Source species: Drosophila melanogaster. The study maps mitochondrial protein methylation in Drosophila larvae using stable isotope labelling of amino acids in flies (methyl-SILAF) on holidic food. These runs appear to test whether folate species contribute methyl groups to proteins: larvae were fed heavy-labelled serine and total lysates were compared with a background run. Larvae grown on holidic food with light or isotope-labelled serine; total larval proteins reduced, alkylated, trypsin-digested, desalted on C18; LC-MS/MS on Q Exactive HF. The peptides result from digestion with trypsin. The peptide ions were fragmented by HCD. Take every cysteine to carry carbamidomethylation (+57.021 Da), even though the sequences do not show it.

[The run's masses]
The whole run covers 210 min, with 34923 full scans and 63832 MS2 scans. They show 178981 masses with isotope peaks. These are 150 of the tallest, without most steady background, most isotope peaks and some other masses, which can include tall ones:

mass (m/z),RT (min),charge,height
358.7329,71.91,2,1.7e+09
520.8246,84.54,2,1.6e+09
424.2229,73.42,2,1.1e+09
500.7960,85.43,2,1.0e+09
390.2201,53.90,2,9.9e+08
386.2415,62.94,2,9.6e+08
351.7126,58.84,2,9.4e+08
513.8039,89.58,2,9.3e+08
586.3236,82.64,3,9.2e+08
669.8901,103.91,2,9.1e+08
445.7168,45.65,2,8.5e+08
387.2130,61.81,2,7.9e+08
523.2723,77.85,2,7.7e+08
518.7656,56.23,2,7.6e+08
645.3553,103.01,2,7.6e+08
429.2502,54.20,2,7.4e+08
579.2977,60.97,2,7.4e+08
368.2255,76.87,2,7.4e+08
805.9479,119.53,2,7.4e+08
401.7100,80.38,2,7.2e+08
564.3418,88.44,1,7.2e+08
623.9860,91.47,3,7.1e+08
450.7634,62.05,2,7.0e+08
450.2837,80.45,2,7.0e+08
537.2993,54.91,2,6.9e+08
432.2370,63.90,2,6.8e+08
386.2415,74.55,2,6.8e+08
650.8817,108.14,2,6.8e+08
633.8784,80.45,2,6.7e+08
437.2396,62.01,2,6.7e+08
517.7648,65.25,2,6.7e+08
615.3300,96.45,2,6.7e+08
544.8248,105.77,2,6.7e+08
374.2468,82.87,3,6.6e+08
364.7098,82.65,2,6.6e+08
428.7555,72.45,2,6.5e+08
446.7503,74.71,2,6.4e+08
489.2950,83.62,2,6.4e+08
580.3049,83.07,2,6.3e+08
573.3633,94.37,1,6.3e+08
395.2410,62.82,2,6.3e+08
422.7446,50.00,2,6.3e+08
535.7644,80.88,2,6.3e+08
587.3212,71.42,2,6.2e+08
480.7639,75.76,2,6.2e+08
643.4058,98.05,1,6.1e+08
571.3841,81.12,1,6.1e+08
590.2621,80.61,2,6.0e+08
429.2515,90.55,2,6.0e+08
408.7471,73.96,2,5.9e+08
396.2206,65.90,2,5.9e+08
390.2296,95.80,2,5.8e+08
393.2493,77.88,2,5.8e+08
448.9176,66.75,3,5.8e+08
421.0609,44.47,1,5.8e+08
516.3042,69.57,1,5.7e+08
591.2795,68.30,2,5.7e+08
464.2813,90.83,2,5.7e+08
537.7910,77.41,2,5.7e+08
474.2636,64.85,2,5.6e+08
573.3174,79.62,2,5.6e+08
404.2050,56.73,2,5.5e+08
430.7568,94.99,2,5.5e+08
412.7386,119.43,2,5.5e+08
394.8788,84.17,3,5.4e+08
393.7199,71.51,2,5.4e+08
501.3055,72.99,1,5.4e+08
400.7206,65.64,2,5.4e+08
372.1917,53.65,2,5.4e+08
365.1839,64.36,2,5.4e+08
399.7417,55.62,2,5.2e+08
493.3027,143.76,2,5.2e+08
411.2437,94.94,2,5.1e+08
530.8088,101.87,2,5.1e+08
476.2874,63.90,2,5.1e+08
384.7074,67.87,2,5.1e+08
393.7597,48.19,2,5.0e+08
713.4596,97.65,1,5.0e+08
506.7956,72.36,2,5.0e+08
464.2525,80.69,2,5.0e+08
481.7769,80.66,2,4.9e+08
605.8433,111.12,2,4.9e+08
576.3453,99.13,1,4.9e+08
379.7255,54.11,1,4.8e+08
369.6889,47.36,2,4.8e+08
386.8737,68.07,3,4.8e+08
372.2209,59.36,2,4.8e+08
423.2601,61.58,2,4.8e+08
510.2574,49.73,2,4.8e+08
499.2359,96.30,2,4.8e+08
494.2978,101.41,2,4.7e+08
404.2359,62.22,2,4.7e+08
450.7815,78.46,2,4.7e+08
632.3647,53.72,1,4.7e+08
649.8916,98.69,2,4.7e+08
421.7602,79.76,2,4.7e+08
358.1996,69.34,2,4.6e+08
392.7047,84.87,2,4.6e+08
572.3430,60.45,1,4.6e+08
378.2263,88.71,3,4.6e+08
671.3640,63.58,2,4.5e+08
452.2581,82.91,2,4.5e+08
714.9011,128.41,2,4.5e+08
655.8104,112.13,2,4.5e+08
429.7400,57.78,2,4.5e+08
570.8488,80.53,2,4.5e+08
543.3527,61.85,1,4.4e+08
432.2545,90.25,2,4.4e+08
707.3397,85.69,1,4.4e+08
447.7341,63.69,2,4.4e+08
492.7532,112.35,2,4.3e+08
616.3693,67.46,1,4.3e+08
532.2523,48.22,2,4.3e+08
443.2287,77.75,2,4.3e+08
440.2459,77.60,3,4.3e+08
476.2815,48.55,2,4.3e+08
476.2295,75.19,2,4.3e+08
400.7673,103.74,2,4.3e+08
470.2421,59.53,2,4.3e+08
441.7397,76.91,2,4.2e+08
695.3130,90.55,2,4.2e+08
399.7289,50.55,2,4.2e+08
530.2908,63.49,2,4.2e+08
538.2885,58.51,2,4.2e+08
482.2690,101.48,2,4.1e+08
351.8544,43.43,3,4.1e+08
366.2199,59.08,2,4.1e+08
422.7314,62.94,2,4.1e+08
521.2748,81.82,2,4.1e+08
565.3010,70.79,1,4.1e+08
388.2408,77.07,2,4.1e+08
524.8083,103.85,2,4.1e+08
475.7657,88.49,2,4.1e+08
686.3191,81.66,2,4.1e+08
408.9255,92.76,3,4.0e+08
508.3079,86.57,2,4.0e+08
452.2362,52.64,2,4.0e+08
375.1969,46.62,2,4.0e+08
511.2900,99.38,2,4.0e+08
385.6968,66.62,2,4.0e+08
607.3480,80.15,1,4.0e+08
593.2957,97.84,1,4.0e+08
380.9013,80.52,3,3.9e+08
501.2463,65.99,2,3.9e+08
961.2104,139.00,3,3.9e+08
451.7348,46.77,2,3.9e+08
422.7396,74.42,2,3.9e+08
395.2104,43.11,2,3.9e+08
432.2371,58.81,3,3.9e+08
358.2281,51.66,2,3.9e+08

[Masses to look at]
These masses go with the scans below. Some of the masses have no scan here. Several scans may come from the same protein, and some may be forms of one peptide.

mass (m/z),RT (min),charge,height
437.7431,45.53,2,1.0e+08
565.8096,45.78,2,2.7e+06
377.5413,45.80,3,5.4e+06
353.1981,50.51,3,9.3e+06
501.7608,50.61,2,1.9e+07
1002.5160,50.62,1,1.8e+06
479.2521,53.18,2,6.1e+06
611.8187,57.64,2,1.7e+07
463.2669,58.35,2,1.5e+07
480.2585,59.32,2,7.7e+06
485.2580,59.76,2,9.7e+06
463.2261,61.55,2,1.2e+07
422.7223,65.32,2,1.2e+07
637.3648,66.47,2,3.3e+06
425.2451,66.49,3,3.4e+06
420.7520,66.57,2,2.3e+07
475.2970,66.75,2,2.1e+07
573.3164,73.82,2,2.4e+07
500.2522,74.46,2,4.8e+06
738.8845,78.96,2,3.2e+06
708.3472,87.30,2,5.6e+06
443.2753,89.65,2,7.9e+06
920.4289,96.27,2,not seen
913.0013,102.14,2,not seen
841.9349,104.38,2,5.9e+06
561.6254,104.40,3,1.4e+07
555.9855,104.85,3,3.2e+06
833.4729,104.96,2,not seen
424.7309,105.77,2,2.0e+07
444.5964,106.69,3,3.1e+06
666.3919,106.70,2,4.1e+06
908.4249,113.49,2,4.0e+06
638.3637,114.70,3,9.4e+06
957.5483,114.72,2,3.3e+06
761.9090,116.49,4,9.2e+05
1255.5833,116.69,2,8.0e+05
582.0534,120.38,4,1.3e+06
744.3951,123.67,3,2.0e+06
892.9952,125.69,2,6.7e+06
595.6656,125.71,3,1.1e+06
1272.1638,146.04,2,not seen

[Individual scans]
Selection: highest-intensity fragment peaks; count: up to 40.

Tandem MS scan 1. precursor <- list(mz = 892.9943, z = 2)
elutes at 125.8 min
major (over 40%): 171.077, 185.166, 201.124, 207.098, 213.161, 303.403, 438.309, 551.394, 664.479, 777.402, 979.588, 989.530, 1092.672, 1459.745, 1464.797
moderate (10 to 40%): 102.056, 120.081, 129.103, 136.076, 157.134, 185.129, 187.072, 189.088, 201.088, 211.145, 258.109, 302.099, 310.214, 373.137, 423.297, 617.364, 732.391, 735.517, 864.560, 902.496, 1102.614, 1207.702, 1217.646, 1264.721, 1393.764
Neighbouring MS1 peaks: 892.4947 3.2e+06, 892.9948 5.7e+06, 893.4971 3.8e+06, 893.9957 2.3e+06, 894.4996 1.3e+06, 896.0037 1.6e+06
Fragment ions: 617.364: y5; 732.391: y6 +D; 902.496: y8 +AV; 989.530: y9 +S; 1102.614: y10 +I; 1217.646: y11 +D; 1459.745: y14 +GGQ; 213.161: b2 +VL; 185.166: a2; 102.056: imm. E
Proposed peptide: VLIGGQDISAVDLESLR
Estimated probability: 99%
From: Iron-sulfur clusters transporter ABCB7, mitochondrial (ABCB7, Q9W0C5)

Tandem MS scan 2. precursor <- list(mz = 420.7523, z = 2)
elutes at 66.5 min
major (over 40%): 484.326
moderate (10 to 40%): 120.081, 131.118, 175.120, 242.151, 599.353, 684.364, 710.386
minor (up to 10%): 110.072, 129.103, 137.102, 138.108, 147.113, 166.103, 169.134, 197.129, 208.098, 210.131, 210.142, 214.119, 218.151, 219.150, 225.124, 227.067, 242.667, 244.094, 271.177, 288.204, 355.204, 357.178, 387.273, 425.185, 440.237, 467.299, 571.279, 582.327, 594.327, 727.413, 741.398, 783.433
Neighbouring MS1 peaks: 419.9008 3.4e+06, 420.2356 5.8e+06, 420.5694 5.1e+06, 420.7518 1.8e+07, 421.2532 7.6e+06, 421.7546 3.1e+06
Fragment ions: 175.120: y1 +R; 288.204: y2 +I; 387.273: y3 +V; 484.326: y4 +P; 242.667: y4^2+; 599.353: y5 +D; 727.413: y6 +Q; 242.151: b2 +LQ; 357.178: b3 +D; 271.177: y2-NH3; 467.299: y4-NH3; 582.327: y5-NH3; 710.386: y6-NH3; 355.204: y6-H2O^2+; 225.124: b2-NH3; 169.134: int PV-CO; 197.129: int PV; 244.094: int QD
Proposed peptide: LQDPVIR
Estimated probability: 99%
From: Probable malonyl-CoA-acyl carrier protein transacylase, mitochondrial (beg, Q8T3L6)

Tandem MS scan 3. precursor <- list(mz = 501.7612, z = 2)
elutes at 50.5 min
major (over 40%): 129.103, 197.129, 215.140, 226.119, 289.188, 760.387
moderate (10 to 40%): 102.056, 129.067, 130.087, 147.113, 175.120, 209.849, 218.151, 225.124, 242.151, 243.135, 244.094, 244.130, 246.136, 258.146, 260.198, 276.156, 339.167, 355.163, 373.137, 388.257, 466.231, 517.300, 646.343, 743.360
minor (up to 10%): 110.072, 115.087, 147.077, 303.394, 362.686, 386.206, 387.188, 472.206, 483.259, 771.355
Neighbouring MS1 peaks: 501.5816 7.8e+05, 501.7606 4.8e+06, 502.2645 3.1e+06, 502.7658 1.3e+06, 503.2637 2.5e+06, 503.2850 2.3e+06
Fragment ions: 147.113: y1 +K; 218.151: y2 +A; 289.188: y3 +A; 388.257: y4 +V; 517.300: y5 +E; 646.343: y6 +E; 760.387: y7 +N; 243.135: b2 +EI; 129.103: y1-H2O; 130.087: y1-NH3; 743.360: y7-NH3; 225.124: b2-H2O; 339.167: b3-H2O; 102.056: a1; 215.140: a2; 242.151: int VAA; 244.094: int NE; 373.137: int NEE; 472.206: int NEEV
Proposed peptide: EINEEVAAK
Estimated probability: 99%
From: Iron-sulfur clusters transporter ABCB7, mitochondrial (ABCB7, Q9W0C5)

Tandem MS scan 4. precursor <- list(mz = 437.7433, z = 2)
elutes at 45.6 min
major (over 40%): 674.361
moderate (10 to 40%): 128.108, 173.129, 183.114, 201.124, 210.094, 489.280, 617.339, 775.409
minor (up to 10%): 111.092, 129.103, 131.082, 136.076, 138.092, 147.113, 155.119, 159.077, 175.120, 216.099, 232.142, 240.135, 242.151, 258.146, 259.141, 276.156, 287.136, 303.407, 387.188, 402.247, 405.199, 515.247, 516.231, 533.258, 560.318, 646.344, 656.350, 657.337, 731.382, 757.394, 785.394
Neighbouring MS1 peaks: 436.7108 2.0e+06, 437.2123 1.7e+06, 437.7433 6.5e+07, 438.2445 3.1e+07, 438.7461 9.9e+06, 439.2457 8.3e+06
Fragment ions: 175.120: y1 +R; 560.318: y4 +EKQ; 617.339: y5 +G; 674.361: y6 +G; 201.124: b2 +LS; 258.146: b3 +G; 656.350: y6-H2O; 657.337: y6-NH3; 183.114: b2-H2O; 240.135: b3-H2O; 173.129: a2
Proposed peptide: LSGGEKQR
Estimated probability: 70%
From: Iron-sulfur clusters transporter ABCB7, mitochondrial (ABCB7, Q9W0C5), if the peptide is right

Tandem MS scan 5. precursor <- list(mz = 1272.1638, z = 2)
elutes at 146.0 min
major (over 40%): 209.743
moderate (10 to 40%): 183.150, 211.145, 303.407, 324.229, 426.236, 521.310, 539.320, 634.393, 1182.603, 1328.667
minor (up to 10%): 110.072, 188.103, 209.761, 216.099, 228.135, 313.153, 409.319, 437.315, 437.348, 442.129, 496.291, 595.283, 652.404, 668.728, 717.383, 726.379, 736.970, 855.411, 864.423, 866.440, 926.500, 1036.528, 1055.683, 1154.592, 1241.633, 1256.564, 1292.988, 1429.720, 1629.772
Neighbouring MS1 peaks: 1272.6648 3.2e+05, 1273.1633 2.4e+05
Fragment ions: 496.291: y4; 726.379: y6 +TE; 926.500: y8 +SI; 1154.592: y10 +LD; 1241.633: y11 +S; 1328.667: y12 +S; 1429.720: y13 +T; 1629.772: y15 +EA; 216.099: b2 +NT; 313.153: b3 +P; 426.236: b4 +I; 539.320: b5 +L; 652.404: b6 +I; 521.310: b5-H2O; 634.393: b6-H2O; 188.103: a2; 324.229: int PIL; 437.315: int PILI; 110.072: imm. H
Proposed peptide: NTPILIFDEATSSLDSITEHNIL
Estimated probability: 90%
From: Iron-sulfur clusters transporter ABCB7, mitochondrial (ABCB7, Q9W0C5)

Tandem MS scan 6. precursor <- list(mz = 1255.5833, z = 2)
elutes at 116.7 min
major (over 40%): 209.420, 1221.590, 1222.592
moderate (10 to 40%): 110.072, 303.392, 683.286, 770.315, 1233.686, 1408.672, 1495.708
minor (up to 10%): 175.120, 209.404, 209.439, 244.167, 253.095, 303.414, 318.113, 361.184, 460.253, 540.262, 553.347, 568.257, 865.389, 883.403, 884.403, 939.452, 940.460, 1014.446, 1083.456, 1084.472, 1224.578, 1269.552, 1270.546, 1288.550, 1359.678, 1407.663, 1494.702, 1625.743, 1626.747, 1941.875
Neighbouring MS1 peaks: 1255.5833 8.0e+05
Fragment ions: 175.120: y1 +R; 361.184: y3 +GE; 460.253: y4 +V; 939.452: y8; 1221.590: y11 +PGQ; 1407.663: y12 +W; 1494.702: y13 +S; 1625.743: y14 +M; 318.113: b3 +MAD; 568.257: b5 +LH; 683.286: b6 +D; 770.315: b7 +S; 883.403: b8 +I; 1014.446: b9 +M; 865.389: b8-H2O; 1083.456: b10-H2O; 1269.552: b11-H2O; 540.262: a5; 110.072: imm. H; 884.403: b8 isotope; 940.460: y8 isotope; 1222.592: y11 isotope; 1270.546: b11-H2O isotope; 1408.672: y12 isotope; 1495.708: y13 isotope; 1626.747: y14 isotope
Proposed peptide: MADLHDSIMSWPGQYSTQVGER selected as M+2
Estimated probability: 99%
From: Iron-sulfur clusters transporter ABCB7, mitochondrial (ABCB7, Q9W0C5)

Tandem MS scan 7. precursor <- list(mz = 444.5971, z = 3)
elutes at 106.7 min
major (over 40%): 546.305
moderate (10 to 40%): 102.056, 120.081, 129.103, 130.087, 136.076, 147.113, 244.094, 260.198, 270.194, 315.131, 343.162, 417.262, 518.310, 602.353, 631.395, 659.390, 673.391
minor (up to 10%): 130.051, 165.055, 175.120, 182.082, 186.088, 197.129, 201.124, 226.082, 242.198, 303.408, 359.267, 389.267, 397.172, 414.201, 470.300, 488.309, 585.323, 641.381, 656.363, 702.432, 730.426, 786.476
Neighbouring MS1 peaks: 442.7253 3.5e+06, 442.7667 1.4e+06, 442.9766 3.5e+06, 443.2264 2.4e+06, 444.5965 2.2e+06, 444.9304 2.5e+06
Fragment ions: 147.113: y1 +K; 260.198: y2 +L; 359.267: y3 +V; 488.309: y4 +E; 602.353: y5 +N; 673.391: y6 +A; 786.476: y7 +L; 270.194: b2 +RI; 417.262: b3 +F; 546.305: b4 +E; 659.390: b5 +L; 730.426: b6 +A; 129.103: y1-H2O; 130.087: y1-NH3; 470.300: y4-H2O; 585.323: y5-NH3; 656.363: y6-NH3; 641.381: b5-H2O; 242.198: a2; 389.267: a3; 518.310: a4; 631.395: a5; 702.432: a6; 186.088: int AN; 226.082: int NE-H2O; 244.094: int NE; 315.131: int ANE; 343.162: int NEV; 414.201: int ANEV; 102.056: imm. E; 120.081: imm. F
Proposed peptide: RIFELANEVLK
Estimated probability: 99%
From: Probable malonyl-CoA-acyl carrier protein transacylase, mitochondrial (beg, Q8T3L6)

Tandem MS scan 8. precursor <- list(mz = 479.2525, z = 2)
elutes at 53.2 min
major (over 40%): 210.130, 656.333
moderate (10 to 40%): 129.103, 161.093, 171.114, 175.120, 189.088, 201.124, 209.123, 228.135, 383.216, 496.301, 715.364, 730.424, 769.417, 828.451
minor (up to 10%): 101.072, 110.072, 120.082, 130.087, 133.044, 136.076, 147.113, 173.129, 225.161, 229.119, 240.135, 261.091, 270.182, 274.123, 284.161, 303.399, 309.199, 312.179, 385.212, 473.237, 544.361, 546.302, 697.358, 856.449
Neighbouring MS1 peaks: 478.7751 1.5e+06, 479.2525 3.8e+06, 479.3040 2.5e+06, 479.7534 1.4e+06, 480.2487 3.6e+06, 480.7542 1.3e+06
Fragment ions: 175.120: y1 +R; 312.179: y2 +H; 383.216: y3 +A; 496.301: y4 +I; 656.333: y5 +C; 769.417: y6 +I; 385.212: y6^2+; 856.449: y7 +S; 189.088: b2 +TS; 284.161: b3-H2O; 161.093: a2; 110.072: imm. H; 133.044: imm. C(cam)
Proposed peptide: TSICIAHR
Estimated probability: 99%
From: Iron-sulfur clusters transporter ABCB7, mitochondrial (ABCB7, Q9W0C5)

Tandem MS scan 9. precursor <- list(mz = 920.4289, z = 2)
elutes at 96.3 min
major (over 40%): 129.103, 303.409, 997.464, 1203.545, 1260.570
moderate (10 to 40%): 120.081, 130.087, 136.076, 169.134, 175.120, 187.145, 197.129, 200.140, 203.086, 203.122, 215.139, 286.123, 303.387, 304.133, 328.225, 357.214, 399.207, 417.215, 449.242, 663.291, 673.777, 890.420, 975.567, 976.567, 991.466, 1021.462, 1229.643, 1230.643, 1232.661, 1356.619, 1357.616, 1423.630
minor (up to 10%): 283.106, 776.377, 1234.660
Fragment ions: 175.120: y1 +R; 663.291: y6; 776.377: y7 +L; 890.420: y8 +N; 991.466: y9 +T; 1203.545: y11 +PD; 1260.570: y12 +G; 1423.630: y13 +Y; 203.086: b2 +AM; 304.133: b3 +T; 417.215: b4 +L; 286.123: b3-H2O; 399.207: b4-H2O; 187.145: int TL-CO; 197.129: int TL-H2O; 215.139: int TL; 136.076: imm. Y
Proposed peptide: AMTLYGPDTNLGEACAR
Estimated probability: 99%
From: Probable malonyl-CoA-acyl carrier protein transacylase, mitochondrial (beg, Q8T3L6)

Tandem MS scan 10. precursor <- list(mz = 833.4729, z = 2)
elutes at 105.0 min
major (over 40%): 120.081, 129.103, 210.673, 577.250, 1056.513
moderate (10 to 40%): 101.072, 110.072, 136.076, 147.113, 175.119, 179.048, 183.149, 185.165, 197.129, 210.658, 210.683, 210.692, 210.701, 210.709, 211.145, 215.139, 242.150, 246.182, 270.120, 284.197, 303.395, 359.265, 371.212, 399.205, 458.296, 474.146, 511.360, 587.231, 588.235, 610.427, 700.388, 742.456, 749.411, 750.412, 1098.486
Fragment ions: 270.120: y2 +HN; 1056.513: y9; 511.360: b5; 610.427: b6 +V; 211.145: b2-NH3; 101.072: imm. Q; 110.072: imm. H; 120.081: imm. F
Proposed peptide: KVIAVVPQDSVLFHN
Estimated probability: 60%
From: Iron-sulfur clusters transporter ABCB7, mitochondrial (ABCB7, Q9W0C5), if the peptide is right

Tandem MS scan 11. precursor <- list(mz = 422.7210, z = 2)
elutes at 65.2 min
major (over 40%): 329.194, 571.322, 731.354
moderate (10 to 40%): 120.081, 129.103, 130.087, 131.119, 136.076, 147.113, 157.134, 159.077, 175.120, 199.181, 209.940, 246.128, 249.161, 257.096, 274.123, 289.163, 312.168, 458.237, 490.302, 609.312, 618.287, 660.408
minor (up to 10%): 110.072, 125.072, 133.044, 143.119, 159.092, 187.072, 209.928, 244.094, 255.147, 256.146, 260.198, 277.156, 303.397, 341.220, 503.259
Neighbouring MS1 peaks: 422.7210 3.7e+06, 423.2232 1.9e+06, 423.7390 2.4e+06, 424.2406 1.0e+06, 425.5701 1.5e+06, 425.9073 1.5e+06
Fragment ions: 175.120: y1 +R; 329.194: y3 +GP; 458.237: y4 +E; 571.322: y5 +L; 731.354: y6 +C; 274.123: b2 +IC; 255.147: y2-NH3; 312.168: y3-NH3; 246.128: a2; 159.077: int EG-CO; 187.072: int EG; 133.044: imm. C(cam)
Proposed peptide: ICLEGPR
Estimated probability: 99%
From: Probable malonyl-CoA-acyl carrier protein transacylase, mitochondrial (beg, Q8T3L6)

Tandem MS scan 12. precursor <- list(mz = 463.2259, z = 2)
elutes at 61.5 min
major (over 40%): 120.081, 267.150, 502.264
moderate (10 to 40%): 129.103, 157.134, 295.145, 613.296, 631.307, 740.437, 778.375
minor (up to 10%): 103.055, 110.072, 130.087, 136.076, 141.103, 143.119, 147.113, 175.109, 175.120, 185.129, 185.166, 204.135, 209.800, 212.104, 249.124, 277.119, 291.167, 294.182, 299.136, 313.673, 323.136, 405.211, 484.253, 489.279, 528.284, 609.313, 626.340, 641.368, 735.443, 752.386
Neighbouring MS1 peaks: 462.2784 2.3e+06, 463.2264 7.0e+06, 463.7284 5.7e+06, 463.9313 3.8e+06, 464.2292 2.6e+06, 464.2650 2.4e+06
Fragment ions: 147.113: y1 +K; 204.135: y2 +G; 291.167: y3 +S; 405.211: y4 +N; 502.264: y5 +P; 631.307: y6 +E; 778.375: y7 +F; 295.145: b2 +FF; 129.103: y1-H2O; 130.087: y1-NH3; 484.253: y5-H2O; 613.296: y6-H2O; 267.150: a2; 212.104: int PN; 249.124: int FE-CO; 277.119: int FE; 299.136: int PNS; 120.081: imm. F
Proposed peptide: FFEPNSGK
Estimated probability: 99%
From: Iron-sulfur clusters transporter ABCB7, mitochondrial (ABCB7, Q9W0C5)

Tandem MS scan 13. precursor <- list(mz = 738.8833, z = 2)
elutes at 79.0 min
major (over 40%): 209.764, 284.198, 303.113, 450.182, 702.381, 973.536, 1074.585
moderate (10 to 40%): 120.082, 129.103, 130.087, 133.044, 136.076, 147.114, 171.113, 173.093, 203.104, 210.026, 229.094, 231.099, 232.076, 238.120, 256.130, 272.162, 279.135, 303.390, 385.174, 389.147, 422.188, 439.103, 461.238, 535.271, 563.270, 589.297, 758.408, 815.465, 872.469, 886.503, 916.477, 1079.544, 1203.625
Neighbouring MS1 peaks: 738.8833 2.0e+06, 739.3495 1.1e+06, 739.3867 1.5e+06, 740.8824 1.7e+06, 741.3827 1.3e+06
Fragment ions: 147.114: y1 +K; 461.238: y4 +NAE; 589.297: y5 +Q; 702.381: y6 +L; 815.465: y7 +L; 886.503: y8 +A; 973.536: y9 +S; 1074.585: y10 +T; 1203.625: y11 +E; 173.093: b2 +AT; 129.103: y1-H2O; 130.087: y1-NH3; 256.130: b3-H2O; 385.174: b4-H2O; 272.162: int SAL
Proposed peptide: ATTETSALLQNAEK
Estimated probability: 99%
From: Probable malonyl-CoA-acyl carrier protein transacylase, mitochondrial (beg, Q8T3L6)

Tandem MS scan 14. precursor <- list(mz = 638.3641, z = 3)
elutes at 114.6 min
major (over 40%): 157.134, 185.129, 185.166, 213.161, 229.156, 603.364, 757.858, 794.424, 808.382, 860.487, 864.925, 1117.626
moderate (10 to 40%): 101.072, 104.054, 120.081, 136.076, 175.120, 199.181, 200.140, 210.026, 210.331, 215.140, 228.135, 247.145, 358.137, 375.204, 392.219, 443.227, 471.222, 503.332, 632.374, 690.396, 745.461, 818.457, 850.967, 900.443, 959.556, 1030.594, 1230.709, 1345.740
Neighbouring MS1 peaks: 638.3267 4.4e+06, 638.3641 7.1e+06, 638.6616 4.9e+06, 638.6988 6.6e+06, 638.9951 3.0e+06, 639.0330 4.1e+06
Against scan 1, this peptide measures about 128.10 Da heavier. Shared peaks include scan 1's b2. Shifted by that mass: that scan's y5 to 745.461 (y6 here), y6 to 860.487 (y7 here), y8 to 1030.594 (y9 here), y9 to 1117.626 (y10 here), y10 to 1230.709 (y11 here).
Fragment ions: 503.332: y4; 632.374: y5 +E; 745.461: y6 +L; 860.487: y7 +D; 959.556: y8 +V; 1030.594: y9 +A; 1117.626: y10 +S; 1230.709: y11 +I; 1345.740: y12 +D; 794.424: y15^2+ +GGQ; 850.967: y16^2+ +I; 213.161: b2 +VL; 200.140: y3-NH3^2+; 185.166: a2; 228.135: int IGG; 358.137: int GGQD; 101.072: imm. Q
Proposed peptide: VLIGGQDISAVDLESLRK
Estimated probability: 99%
From: Iron-sulfur clusters transporter ABCB7, mitochondrial (ABCB7, Q9W0C5)

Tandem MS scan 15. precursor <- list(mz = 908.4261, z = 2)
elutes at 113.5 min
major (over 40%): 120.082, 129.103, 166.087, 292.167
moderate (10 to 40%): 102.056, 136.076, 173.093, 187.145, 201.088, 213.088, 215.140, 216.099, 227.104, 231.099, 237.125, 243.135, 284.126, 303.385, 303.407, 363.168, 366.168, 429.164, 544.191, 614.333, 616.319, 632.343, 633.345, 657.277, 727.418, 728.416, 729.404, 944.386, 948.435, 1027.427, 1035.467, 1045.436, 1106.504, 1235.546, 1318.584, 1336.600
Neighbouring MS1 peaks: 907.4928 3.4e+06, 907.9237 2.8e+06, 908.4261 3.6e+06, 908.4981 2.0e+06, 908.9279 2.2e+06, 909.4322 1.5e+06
Fragment ions: nothing assigned
Proposed peptide: unknown

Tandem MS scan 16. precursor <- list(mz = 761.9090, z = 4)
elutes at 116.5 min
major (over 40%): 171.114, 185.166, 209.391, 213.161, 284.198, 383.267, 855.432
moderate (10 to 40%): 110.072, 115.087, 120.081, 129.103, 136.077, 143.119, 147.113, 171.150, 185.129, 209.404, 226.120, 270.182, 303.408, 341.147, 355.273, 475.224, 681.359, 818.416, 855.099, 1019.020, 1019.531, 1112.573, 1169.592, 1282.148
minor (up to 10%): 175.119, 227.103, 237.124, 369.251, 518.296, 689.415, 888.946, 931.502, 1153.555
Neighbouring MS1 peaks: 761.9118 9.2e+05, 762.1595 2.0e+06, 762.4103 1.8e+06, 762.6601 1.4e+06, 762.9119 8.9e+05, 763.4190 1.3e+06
Fragment ions: 147.113: y1 +K; 518.296: y5; 681.359: y6 +Y; 818.416: y7 +H; 931.502: y8 +I; 888.946: y15^2+; 1019.020: y17^2+ +LF; 1169.592: y20^2+ +DSV; 1282.148: y22^2+ +PQ; 855.099: y22^3+; 213.161: b2 +VI; 284.198: b3 +A; 383.267: b4 +V; 129.103: y1-H2O; 185.166: a2; 355.273: a4; 143.119: int AV-CO; 171.114: int AV; 185.129: int IA; 226.120: int PQ; 270.182: int AVV; 341.147: int PQD; 110.072: imm. H; 120.081: imm. F; 136.077: imm. Y; 855.432: y22^3+ isotope; 1019.531: y17^2+ isotope
Proposed peptide: VIAVVPQDSVLFHNTIEHNIHYGNLSK
Estimated probability: 90%
From: Iron-sulfur clusters transporter ABCB7, mitochondrial (ABCB7, Q9W0C5)

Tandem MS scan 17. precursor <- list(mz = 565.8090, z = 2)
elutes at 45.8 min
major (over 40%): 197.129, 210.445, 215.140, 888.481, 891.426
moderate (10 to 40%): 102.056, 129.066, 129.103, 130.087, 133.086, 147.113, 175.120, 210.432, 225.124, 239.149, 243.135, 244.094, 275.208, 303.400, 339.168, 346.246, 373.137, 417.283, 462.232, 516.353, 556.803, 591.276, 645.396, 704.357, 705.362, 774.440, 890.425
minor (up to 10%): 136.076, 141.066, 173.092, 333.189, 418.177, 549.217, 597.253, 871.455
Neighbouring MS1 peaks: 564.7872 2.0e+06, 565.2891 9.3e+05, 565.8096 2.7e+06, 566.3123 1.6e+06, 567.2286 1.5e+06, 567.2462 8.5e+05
Compared with scan 3, this peptide measures about 128.10 Da heavier. Recurring here: that scan's b2 and y1. Moved by the same mass: scan 3's y2 to 346.246 (y3 here), y3 to 417.283 (y4 here), y4 to 516.353 (y5 here), y5 to 645.396 (y6 here), y6 to 774.440 (y7 here).
Fragment ions: 147.113: y1 +K; 275.208: y2 +K; 346.246: y3 +A; 417.283: y4 +A; 516.353: y5 +V; 645.396: y6 +E; 774.440: y7 +E; 888.481: y8 +N; 243.135: b2 +EI; 129.103: y1-H2O; 130.087: y1-NH3; 871.455: y8-NH3; 225.124: b2-H2O; 339.168: b3-H2O; 597.253: b5-H2O; 102.056: a1; 215.140: a2; 556.803: p-H2O^2+; 244.094: int NE; 373.137: int NEE
Proposed peptide: EINEEVAAKK
Estimated probability: 99%
From: Iron-sulfur clusters transporter ABCB7, mitochondrial (ABCB7, Q9W0C5)

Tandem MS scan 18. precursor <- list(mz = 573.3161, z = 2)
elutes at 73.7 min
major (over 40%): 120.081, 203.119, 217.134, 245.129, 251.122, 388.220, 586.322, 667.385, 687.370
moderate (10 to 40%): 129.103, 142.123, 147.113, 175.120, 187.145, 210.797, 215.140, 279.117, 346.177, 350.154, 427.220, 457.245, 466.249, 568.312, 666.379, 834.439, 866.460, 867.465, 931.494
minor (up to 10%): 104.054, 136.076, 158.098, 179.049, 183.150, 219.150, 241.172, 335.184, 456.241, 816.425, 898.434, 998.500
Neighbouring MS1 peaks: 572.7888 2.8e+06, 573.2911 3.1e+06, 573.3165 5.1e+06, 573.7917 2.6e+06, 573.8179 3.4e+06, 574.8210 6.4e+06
Fragment ions: 147.113: y1 +K; 388.220: y4 +PGS; 586.322: y6 +PT; 687.370: y7 +T; 834.439: y8 +F; 931.494: y9 +P; 466.249: y9^2+; 215.140: b2 +IT; 129.103: y1-H2O; 568.312: y6-H2O; 335.184: y7-H2O^2+; 816.425: y8-H2O; 457.245: y9-H2O^2+; 187.145: a2; 217.134: int PF-CO; 245.129: int PF; 346.177: int TPF; 120.081: imm. F
Proposed peptide: ITPFTPTPGSK
Estimated probability: 99%
From: Iron-sulfur clusters transporter ABCB7, mitochondrial (ABCB7, Q9W0C5)

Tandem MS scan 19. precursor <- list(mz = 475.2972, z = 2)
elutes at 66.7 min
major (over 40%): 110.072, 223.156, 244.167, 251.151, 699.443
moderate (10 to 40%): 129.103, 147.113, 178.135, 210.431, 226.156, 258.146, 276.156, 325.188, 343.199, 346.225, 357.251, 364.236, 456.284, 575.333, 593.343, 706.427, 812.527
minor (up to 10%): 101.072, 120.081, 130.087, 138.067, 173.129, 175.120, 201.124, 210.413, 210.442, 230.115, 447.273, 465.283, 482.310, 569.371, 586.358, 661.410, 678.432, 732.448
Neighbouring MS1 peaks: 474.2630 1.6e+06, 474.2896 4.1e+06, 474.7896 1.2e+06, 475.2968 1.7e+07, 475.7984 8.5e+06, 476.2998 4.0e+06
Fragment ions: 147.113: y1 +K; 244.167: y2 +P; 357.251: y3 +L; 586.358: y5 +TQ; 699.443: y6 +L; 812.527: y7 +I; 251.151: b2 +HI; 364.236: b3 +L; 465.283: b4 +T; 593.343: b5 +Q; 706.427: b6 +L; 129.103: y1-H2O; 130.087: y1-NH3; 226.156: y2-H2O; 346.225: b3-H2O; 447.273: b4-H2O; 575.333: b5-H2O; 223.156: a2; 678.432: a6; 230.115: int TQ; 325.188: int LTQ-H2O; 343.199: int LTQ; 456.284: int ILTQ; 101.072: imm. Q; 110.072: imm. H
Proposed peptide: HILTQLPK
Estimated probability: 99%
From: Probable malonyl-CoA-acyl carrier protein transacylase, mitochondrial (beg, Q8T3L6)

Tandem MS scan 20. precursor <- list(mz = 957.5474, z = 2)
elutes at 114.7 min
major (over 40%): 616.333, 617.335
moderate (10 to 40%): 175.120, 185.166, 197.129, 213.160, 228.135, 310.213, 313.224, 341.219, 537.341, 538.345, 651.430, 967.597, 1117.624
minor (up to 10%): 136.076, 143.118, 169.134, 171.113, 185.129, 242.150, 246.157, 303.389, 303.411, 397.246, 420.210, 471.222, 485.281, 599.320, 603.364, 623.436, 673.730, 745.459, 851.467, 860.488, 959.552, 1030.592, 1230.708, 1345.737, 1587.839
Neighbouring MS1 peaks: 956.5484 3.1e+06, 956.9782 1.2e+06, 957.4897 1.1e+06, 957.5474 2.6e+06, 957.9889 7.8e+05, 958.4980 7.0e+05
Fragment ions: 745.459: y6; 860.488: y7 +D; 959.552: y8 +V; 1030.592: y9 +A; 1117.624: y10 +S; 1230.708: y11 +I; 1345.737: y12 +D; 1587.839: y15 +GGQ; 213.160: b2 +VL; 185.166: a2
Proposed peptide: VLIGGQDISAVDLESLRK selected as M+1
Estimated probability: 99%
From: Iron-sulfur clusters transporter ABCB7, mitochondrial (ABCB7, Q9W0C5)

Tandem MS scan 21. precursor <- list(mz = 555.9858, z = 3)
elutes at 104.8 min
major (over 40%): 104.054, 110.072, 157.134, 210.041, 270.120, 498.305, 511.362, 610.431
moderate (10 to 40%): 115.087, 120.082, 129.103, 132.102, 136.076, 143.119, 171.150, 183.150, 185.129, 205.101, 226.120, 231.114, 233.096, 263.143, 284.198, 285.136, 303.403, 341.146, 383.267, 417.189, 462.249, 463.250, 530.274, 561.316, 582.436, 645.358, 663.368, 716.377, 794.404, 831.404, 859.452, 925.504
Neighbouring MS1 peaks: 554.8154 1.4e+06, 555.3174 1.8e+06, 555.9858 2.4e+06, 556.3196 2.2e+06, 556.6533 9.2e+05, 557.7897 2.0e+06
Fragment ions: 270.120: y2 +HN; 417.189: y3 +F; 530.274: y4 +L; 716.377: y6 +SV; 831.404: y7 +D; 511.362: b5; 610.431: b6 +V; 582.436: a6; 284.198: int VIA; 341.146: int PQD; 383.267: int VIAV; 110.072: imm. H; 120.082: imm. F
Proposed peptide: KVIAVVPQDSVLFHN
Estimated probability: 99%
From: Iron-sulfur clusters transporter ABCB7, mitochondrial (ABCB7, Q9W0C5)

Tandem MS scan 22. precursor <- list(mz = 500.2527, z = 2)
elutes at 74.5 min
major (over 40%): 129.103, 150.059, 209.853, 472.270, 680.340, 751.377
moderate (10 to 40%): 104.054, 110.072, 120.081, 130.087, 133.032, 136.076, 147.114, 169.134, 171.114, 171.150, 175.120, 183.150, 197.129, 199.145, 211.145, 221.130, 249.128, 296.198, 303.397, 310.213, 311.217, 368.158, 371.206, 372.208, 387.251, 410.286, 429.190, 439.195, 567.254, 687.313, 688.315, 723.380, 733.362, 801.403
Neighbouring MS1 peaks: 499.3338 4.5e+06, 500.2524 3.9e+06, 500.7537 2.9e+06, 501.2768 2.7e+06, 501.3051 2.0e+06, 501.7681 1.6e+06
Fragment ions: 150.059: y1 +M; 249.128: y2 +V; 368.158: b3 +TEH; 439.195: b4 +A; 567.254: b5 +Q; 680.340: b6 +L; 751.377: b7 +A; 733.362: b7-H2O; 723.380: a7; 104.054: imm. M; 110.072: imm. H
Proposed peptide: TEHAQLAVM
Estimated probability: 99%
From: Probable malonyl-CoA-acyl carrier protein transacylase, mitochondrial (beg, Q8T3L6)

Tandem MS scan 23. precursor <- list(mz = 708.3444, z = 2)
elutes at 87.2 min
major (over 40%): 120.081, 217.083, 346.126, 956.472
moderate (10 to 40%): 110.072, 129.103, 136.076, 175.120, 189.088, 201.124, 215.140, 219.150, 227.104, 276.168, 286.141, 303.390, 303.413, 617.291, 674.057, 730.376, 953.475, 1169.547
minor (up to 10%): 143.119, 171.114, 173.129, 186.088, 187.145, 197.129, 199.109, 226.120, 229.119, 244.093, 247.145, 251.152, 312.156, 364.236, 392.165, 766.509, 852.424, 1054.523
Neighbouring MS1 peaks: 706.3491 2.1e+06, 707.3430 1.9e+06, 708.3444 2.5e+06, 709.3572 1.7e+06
Fragment ions: 175.120: y1 +R; 852.424: y7; 953.475: y8 +T; 1054.523: y9 +T; 1169.547: y10 +D; 247.145: b2 +FV; 219.150: a2; 120.081: imm. F
Proposed peptide: FVDTTNSSIEFR
Estimated probability: 85%
From: Iron-sulfur clusters transporter ABCB7, mitochondrial (ABCB7, Q9W0C5)

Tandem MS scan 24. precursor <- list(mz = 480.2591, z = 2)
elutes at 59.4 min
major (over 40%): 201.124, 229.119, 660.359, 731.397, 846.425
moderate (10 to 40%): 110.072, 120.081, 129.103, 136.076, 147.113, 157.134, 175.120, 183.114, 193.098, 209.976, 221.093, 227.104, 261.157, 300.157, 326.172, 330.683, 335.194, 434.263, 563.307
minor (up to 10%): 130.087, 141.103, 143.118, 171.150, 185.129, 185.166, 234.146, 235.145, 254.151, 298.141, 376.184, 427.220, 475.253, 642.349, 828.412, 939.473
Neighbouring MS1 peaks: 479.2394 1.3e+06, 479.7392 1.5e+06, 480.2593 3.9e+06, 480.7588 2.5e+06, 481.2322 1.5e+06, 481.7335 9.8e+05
Fragment ions: 147.113: y1 +K; 234.146: y2 +S; 335.194: y3 +T; 434.263: y4 +V; 563.307: y5 +E; 660.359: y6 +P; 330.683: y6^2+; 731.397: y7 +A; 846.425: y8 +D; 229.119: b2 +LD; 300.157: b3 +A; 129.103: y1-H2O; 130.087: y1-NH3; 642.349: y6-H2O; 828.412: y8-H2O; 201.124: a2; 227.104: int PE; 298.141: int APE; 326.172: int PEV; 427.220: int PEVT
Proposed peptide: LDAPEVTSK
Estimated probability: 99%
From: Iron-sulfur clusters transporter ABCB7, mitochondrial (ABCB7, Q9W0C5)

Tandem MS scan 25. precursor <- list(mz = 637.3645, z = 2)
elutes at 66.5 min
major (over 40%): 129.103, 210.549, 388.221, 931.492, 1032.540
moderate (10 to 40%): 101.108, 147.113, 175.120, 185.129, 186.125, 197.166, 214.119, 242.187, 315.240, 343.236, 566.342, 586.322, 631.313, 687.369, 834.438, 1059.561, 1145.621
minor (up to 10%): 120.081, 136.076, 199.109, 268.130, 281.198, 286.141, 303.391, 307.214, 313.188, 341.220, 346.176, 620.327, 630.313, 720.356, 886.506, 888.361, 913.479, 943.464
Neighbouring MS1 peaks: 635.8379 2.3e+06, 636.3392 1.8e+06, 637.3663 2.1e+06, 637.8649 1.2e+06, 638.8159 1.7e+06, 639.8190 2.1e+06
Against scan 18, the neutral mass is about 128.10 Da heavier. The peaks in common include that scan's y1, y4, y6, y7, y8 and y9. Shifted by that mass: that scan's b2 to 343.236 (b3 here).
Fragment ions: 147.113: y1 +K; 388.221: y4 +PGS; 586.322: y6 +PT; 687.369: y7 +T; 834.438: y8 +F; 931.492: y9 +P; 1032.540: y10 +T; 1145.621: y11 +I; 242.187: b2 +KI; 343.236: b3 +T; 886.506: b8; 129.103: y1-H2O; 913.479: y9-H2O; 101.108: a1; 315.240: a3; 199.109: int TP; 346.176: int TPF; 120.081: imm. F
Proposed peptide: KITPFTPTPGSK
Estimated probability: 99%
From: Iron-sulfur clusters transporter ABCB7, mitochondrial (ABCB7, Q9W0C5)

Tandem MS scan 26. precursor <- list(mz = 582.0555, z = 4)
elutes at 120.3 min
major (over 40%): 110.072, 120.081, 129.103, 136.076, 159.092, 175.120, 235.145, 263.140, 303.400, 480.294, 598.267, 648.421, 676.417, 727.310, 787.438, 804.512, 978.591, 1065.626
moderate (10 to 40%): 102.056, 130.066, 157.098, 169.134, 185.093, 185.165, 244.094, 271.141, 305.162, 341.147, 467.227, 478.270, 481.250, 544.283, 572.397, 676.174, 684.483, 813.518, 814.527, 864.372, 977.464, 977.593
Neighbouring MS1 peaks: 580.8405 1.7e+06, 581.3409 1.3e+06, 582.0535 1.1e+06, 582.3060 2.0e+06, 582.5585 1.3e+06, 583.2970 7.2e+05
Fragment ions: 175.120: y1 +R; 467.227: y3 +YE; 598.267: y4 +M; 727.310: y5 +E; 864.372: y6 +H; 977.464: y7 +L; 480.294: b4; 676.417: b6 +PV; 804.512: b7 +K; 648.421: a6; 102.056: imm. E; 110.072: imm. H; 136.076: imm. Y; 159.092: imm. W
Proposed peptide: (-17.03)-QIVRPVKWEQTLHEMYER
Estimated probability: 98%
From: Probable malonyl-CoA-acyl carrier protein transacylase, mitochondrial (beg, Q8T3L6)

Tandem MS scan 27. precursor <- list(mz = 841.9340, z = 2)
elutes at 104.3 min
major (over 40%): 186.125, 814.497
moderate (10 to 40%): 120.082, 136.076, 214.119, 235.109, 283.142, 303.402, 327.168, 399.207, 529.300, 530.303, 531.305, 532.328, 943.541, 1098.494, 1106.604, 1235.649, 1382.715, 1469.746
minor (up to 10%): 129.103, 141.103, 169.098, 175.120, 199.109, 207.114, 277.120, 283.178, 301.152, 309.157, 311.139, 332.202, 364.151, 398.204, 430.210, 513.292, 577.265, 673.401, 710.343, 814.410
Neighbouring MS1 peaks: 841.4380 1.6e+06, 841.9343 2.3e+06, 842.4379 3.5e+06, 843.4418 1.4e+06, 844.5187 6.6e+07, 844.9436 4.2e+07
Fragment ions: 175.120: y1 +R; 532.328: y4 +PIF; 814.497: y7 +PGK; 943.541: y8 +E; 1106.604: y9 +Y; 1235.649: y10 +E; 1382.715: y11 +F; 1469.746: y12 +S; 214.119: b2 +NV; 301.152: b3 +S; 577.265: b5 +FE; 283.142: b3-H2O; 430.210: b4-H2O; 186.125: a2; 207.114: int SF-CO; 235.109: int SF; 277.120: int FE; 283.178: int PGK; 364.151: int SFE; 120.082: imm. F; 136.076: imm. Y
Proposed peptide: NVSFEYEPGKPIFR
Estimated probability: 99%
From: Iron-sulfur clusters transporter ABCB7, mitochondrial (ABCB7, Q9W0C5)

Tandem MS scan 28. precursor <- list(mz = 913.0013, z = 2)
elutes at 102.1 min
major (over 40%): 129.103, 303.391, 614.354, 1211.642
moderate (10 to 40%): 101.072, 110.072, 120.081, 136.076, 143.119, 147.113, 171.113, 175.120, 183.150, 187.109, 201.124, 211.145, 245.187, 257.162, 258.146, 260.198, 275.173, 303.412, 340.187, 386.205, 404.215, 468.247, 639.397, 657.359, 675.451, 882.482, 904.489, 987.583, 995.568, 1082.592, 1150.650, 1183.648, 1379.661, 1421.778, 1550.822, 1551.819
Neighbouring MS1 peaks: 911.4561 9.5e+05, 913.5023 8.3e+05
Fragment ions: 147.113: y1 +K; 275.173: y2 +Q; 404.215: y3 +E; 614.354: y5 +PL; 639.397: b5; 882.482: b7 +NE; 995.568: b8 +L; 1082.592: b9 +S; 1211.642: b10 +E; 1421.778: b12 +PL; 1550.822: b13 +E; 129.103: y1-H2O; 257.162: y2-H2O; 258.146: y2-NH3; 386.205: y3-H2O; 1183.648: a10; 904.489: p-NH3^2+; 183.150: int PL-CO; 201.124: int LS; 211.145: int PL; 340.187: int EPL; 468.247: int PLEQ; 101.072: imm. Q; 1551.819: b13 isotope
Proposed peptide: RQQLLNELSEPLEQK
Estimated probability: 99%
From: Probable malonyl-CoA-acyl carrier protein transacylase, mitochondrial (beg, Q8T3L6)

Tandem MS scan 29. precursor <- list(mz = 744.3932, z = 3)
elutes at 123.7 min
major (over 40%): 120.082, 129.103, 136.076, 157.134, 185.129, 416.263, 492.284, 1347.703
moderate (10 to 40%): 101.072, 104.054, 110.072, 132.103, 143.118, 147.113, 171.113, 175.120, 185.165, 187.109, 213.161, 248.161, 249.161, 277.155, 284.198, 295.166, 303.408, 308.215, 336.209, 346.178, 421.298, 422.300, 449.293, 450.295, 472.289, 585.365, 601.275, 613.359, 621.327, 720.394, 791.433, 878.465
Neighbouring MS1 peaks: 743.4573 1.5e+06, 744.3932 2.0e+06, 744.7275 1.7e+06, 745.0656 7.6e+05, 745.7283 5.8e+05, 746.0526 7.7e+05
Fragment ions: 147.113: y1 +K; 248.161: y2 +T; 492.284: y4 +PF; 621.327: y5 +E; 720.394: y6 +V; 791.433: y7 +A; 878.465: y8 +S; 1347.703: y12; 185.129: b2 +LA; 284.198: b3 +V; 129.103: y1-H2O; 157.134: a2; 143.118: int AV-CO; 171.113: int AV; 187.109: int VS; 346.178: int PFT; 101.072: imm. Q; 104.054: imm. M; 110.072: imm. H; 120.082: imm. F
Proposed peptide: LAVSGAFHTPLMQSAVEPFTK
Estimated probability: 99%
From: Probable malonyl-CoA-acyl carrier protein transacylase, mitochondrial (beg, Q8T3L6)

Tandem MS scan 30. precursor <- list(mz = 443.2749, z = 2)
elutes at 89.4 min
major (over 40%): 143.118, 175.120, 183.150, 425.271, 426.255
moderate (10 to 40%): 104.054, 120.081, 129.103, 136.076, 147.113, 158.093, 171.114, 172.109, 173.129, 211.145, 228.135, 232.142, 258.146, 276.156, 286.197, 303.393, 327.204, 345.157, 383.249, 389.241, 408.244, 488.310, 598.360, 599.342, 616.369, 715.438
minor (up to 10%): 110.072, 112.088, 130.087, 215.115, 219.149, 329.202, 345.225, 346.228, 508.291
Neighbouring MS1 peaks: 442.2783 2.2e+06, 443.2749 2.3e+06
Fragment ions: 147.113: y1 +K; 276.156: y2 +E; 389.241: y3 +L; 488.310: y4 +V; 616.369: y5 +Q; 715.438: y6 +V; 171.114: b2 +GL; 129.103: y1-H2O; 130.087: y1-NH3; 258.146: y2-H2O; 598.360: y5-H2O; 599.342: y5-NH3; 143.118: a2; 327.204: int VQV
Proposed peptide: GLVQVLEK
Estimated probability: 99%
From: Probable malonyl-CoA-acyl carrier protein transacylase, mitochondrial (beg, Q8T3L6)

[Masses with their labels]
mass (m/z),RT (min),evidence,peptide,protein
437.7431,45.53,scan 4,LSGGEKQR (uncertain),"ABCB7, if the peptide is right"
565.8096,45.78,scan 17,EINEEVAAKK,ABCB7
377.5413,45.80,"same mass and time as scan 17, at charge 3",EINEEVAAKK,ABCB7
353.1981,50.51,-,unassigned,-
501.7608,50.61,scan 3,EINEEVAAK,ABCB7
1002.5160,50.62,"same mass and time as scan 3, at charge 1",EINEEVAAK,ABCB7
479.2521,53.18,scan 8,TSICIAHR,ABCB7
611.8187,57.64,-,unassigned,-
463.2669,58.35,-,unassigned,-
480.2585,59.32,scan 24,LDAPEVTSK,ABCB7
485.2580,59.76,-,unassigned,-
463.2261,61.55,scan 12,FFEPNSGK,ABCB7
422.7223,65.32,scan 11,ICLEGPR,beg
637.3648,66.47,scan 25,KITPFTPTPGSK,ABCB7
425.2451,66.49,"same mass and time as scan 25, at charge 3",KITPFTPTPGSK,ABCB7
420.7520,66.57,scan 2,LQDPVIR,beg
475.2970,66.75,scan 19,HILTQLPK,beg
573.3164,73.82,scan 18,ITPFTPTPGSK,ABCB7
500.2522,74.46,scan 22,TEHAQLAVM,beg
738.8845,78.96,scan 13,ATTETSALLQNAEK,beg
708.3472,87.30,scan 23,FVDTTNSSIEFR,ABCB7
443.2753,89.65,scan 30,GLVQVLEK,beg
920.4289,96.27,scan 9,AMTLYGPDTNLGEACAR,beg
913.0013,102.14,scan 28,RQQLLNELSEPLEQK,beg
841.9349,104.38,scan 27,NVSFEYEPGKPIFR,ABCB7
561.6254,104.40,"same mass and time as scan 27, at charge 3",NVSFEYEPGKPIFR,ABCB7
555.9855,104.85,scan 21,KVIAVVPQDSVLFHN,ABCB7
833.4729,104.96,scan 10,KVIAVVPQDSVLFHN (uncertain),"ABCB7, if the peptide is right"
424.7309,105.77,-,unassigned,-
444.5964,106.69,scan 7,RIFELANEVLK,beg
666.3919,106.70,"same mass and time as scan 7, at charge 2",RIFELANEVLK,beg
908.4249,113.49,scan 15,unassigned,-
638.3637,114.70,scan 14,VLIGGQDISAVDLESLRK,ABCB7
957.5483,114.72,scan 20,VLIGGQDISAVDLESLRK selected as M+1,ABCB7
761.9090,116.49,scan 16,VIAVVPQDSVLFHNTIEHNIHYGNLSK,ABCB7
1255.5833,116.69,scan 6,MADLHDSIMSWPGQYSTQVGER selected as M+2,ABCB7
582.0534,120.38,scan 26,(-17.03)-QIVRPVKWEQTLHEMYER,beg
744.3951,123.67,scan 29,LAVSGAFHTPLMQSAVEPFTK,beg
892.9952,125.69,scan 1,VLIGGQDISAVDLESLR,ABCB7
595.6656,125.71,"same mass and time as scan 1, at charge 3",VLIGGQDISAVDLESLR,ABCB7
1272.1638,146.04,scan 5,NTPILIFDEATSSLDSITEHNIL,ABCB7

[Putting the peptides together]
- Scans 1, 3, 5, 6, 8, 12, 14, 16, 17, 18, 20, 21, 23, 24, 25 and 27: 15 peptides of Iron-sulfur clusters transporter ABCB7, mitochondrial (ABCB7, Q9W0C5). These scans cover residues 59-70, 128-136, 477-502, 534-586, 597-618, 639-661, 672-679 and 729-738 of its 743 residues. Scans 4 and 10 may belong here too.
- Scans 2, 7, 9, 11, 13, 19, 22, 26, 28, 29 and 30: 11 peptides of Probable malonyl-CoA-acyl carrier protein transacylase, mitochondrial (beg, Q8T3L6). These scans cover residues 29-57, 94-104, 110-116, 122-130, 199-215, 268-288, 295-301, 316-341 and 358-365 of its 379 residues.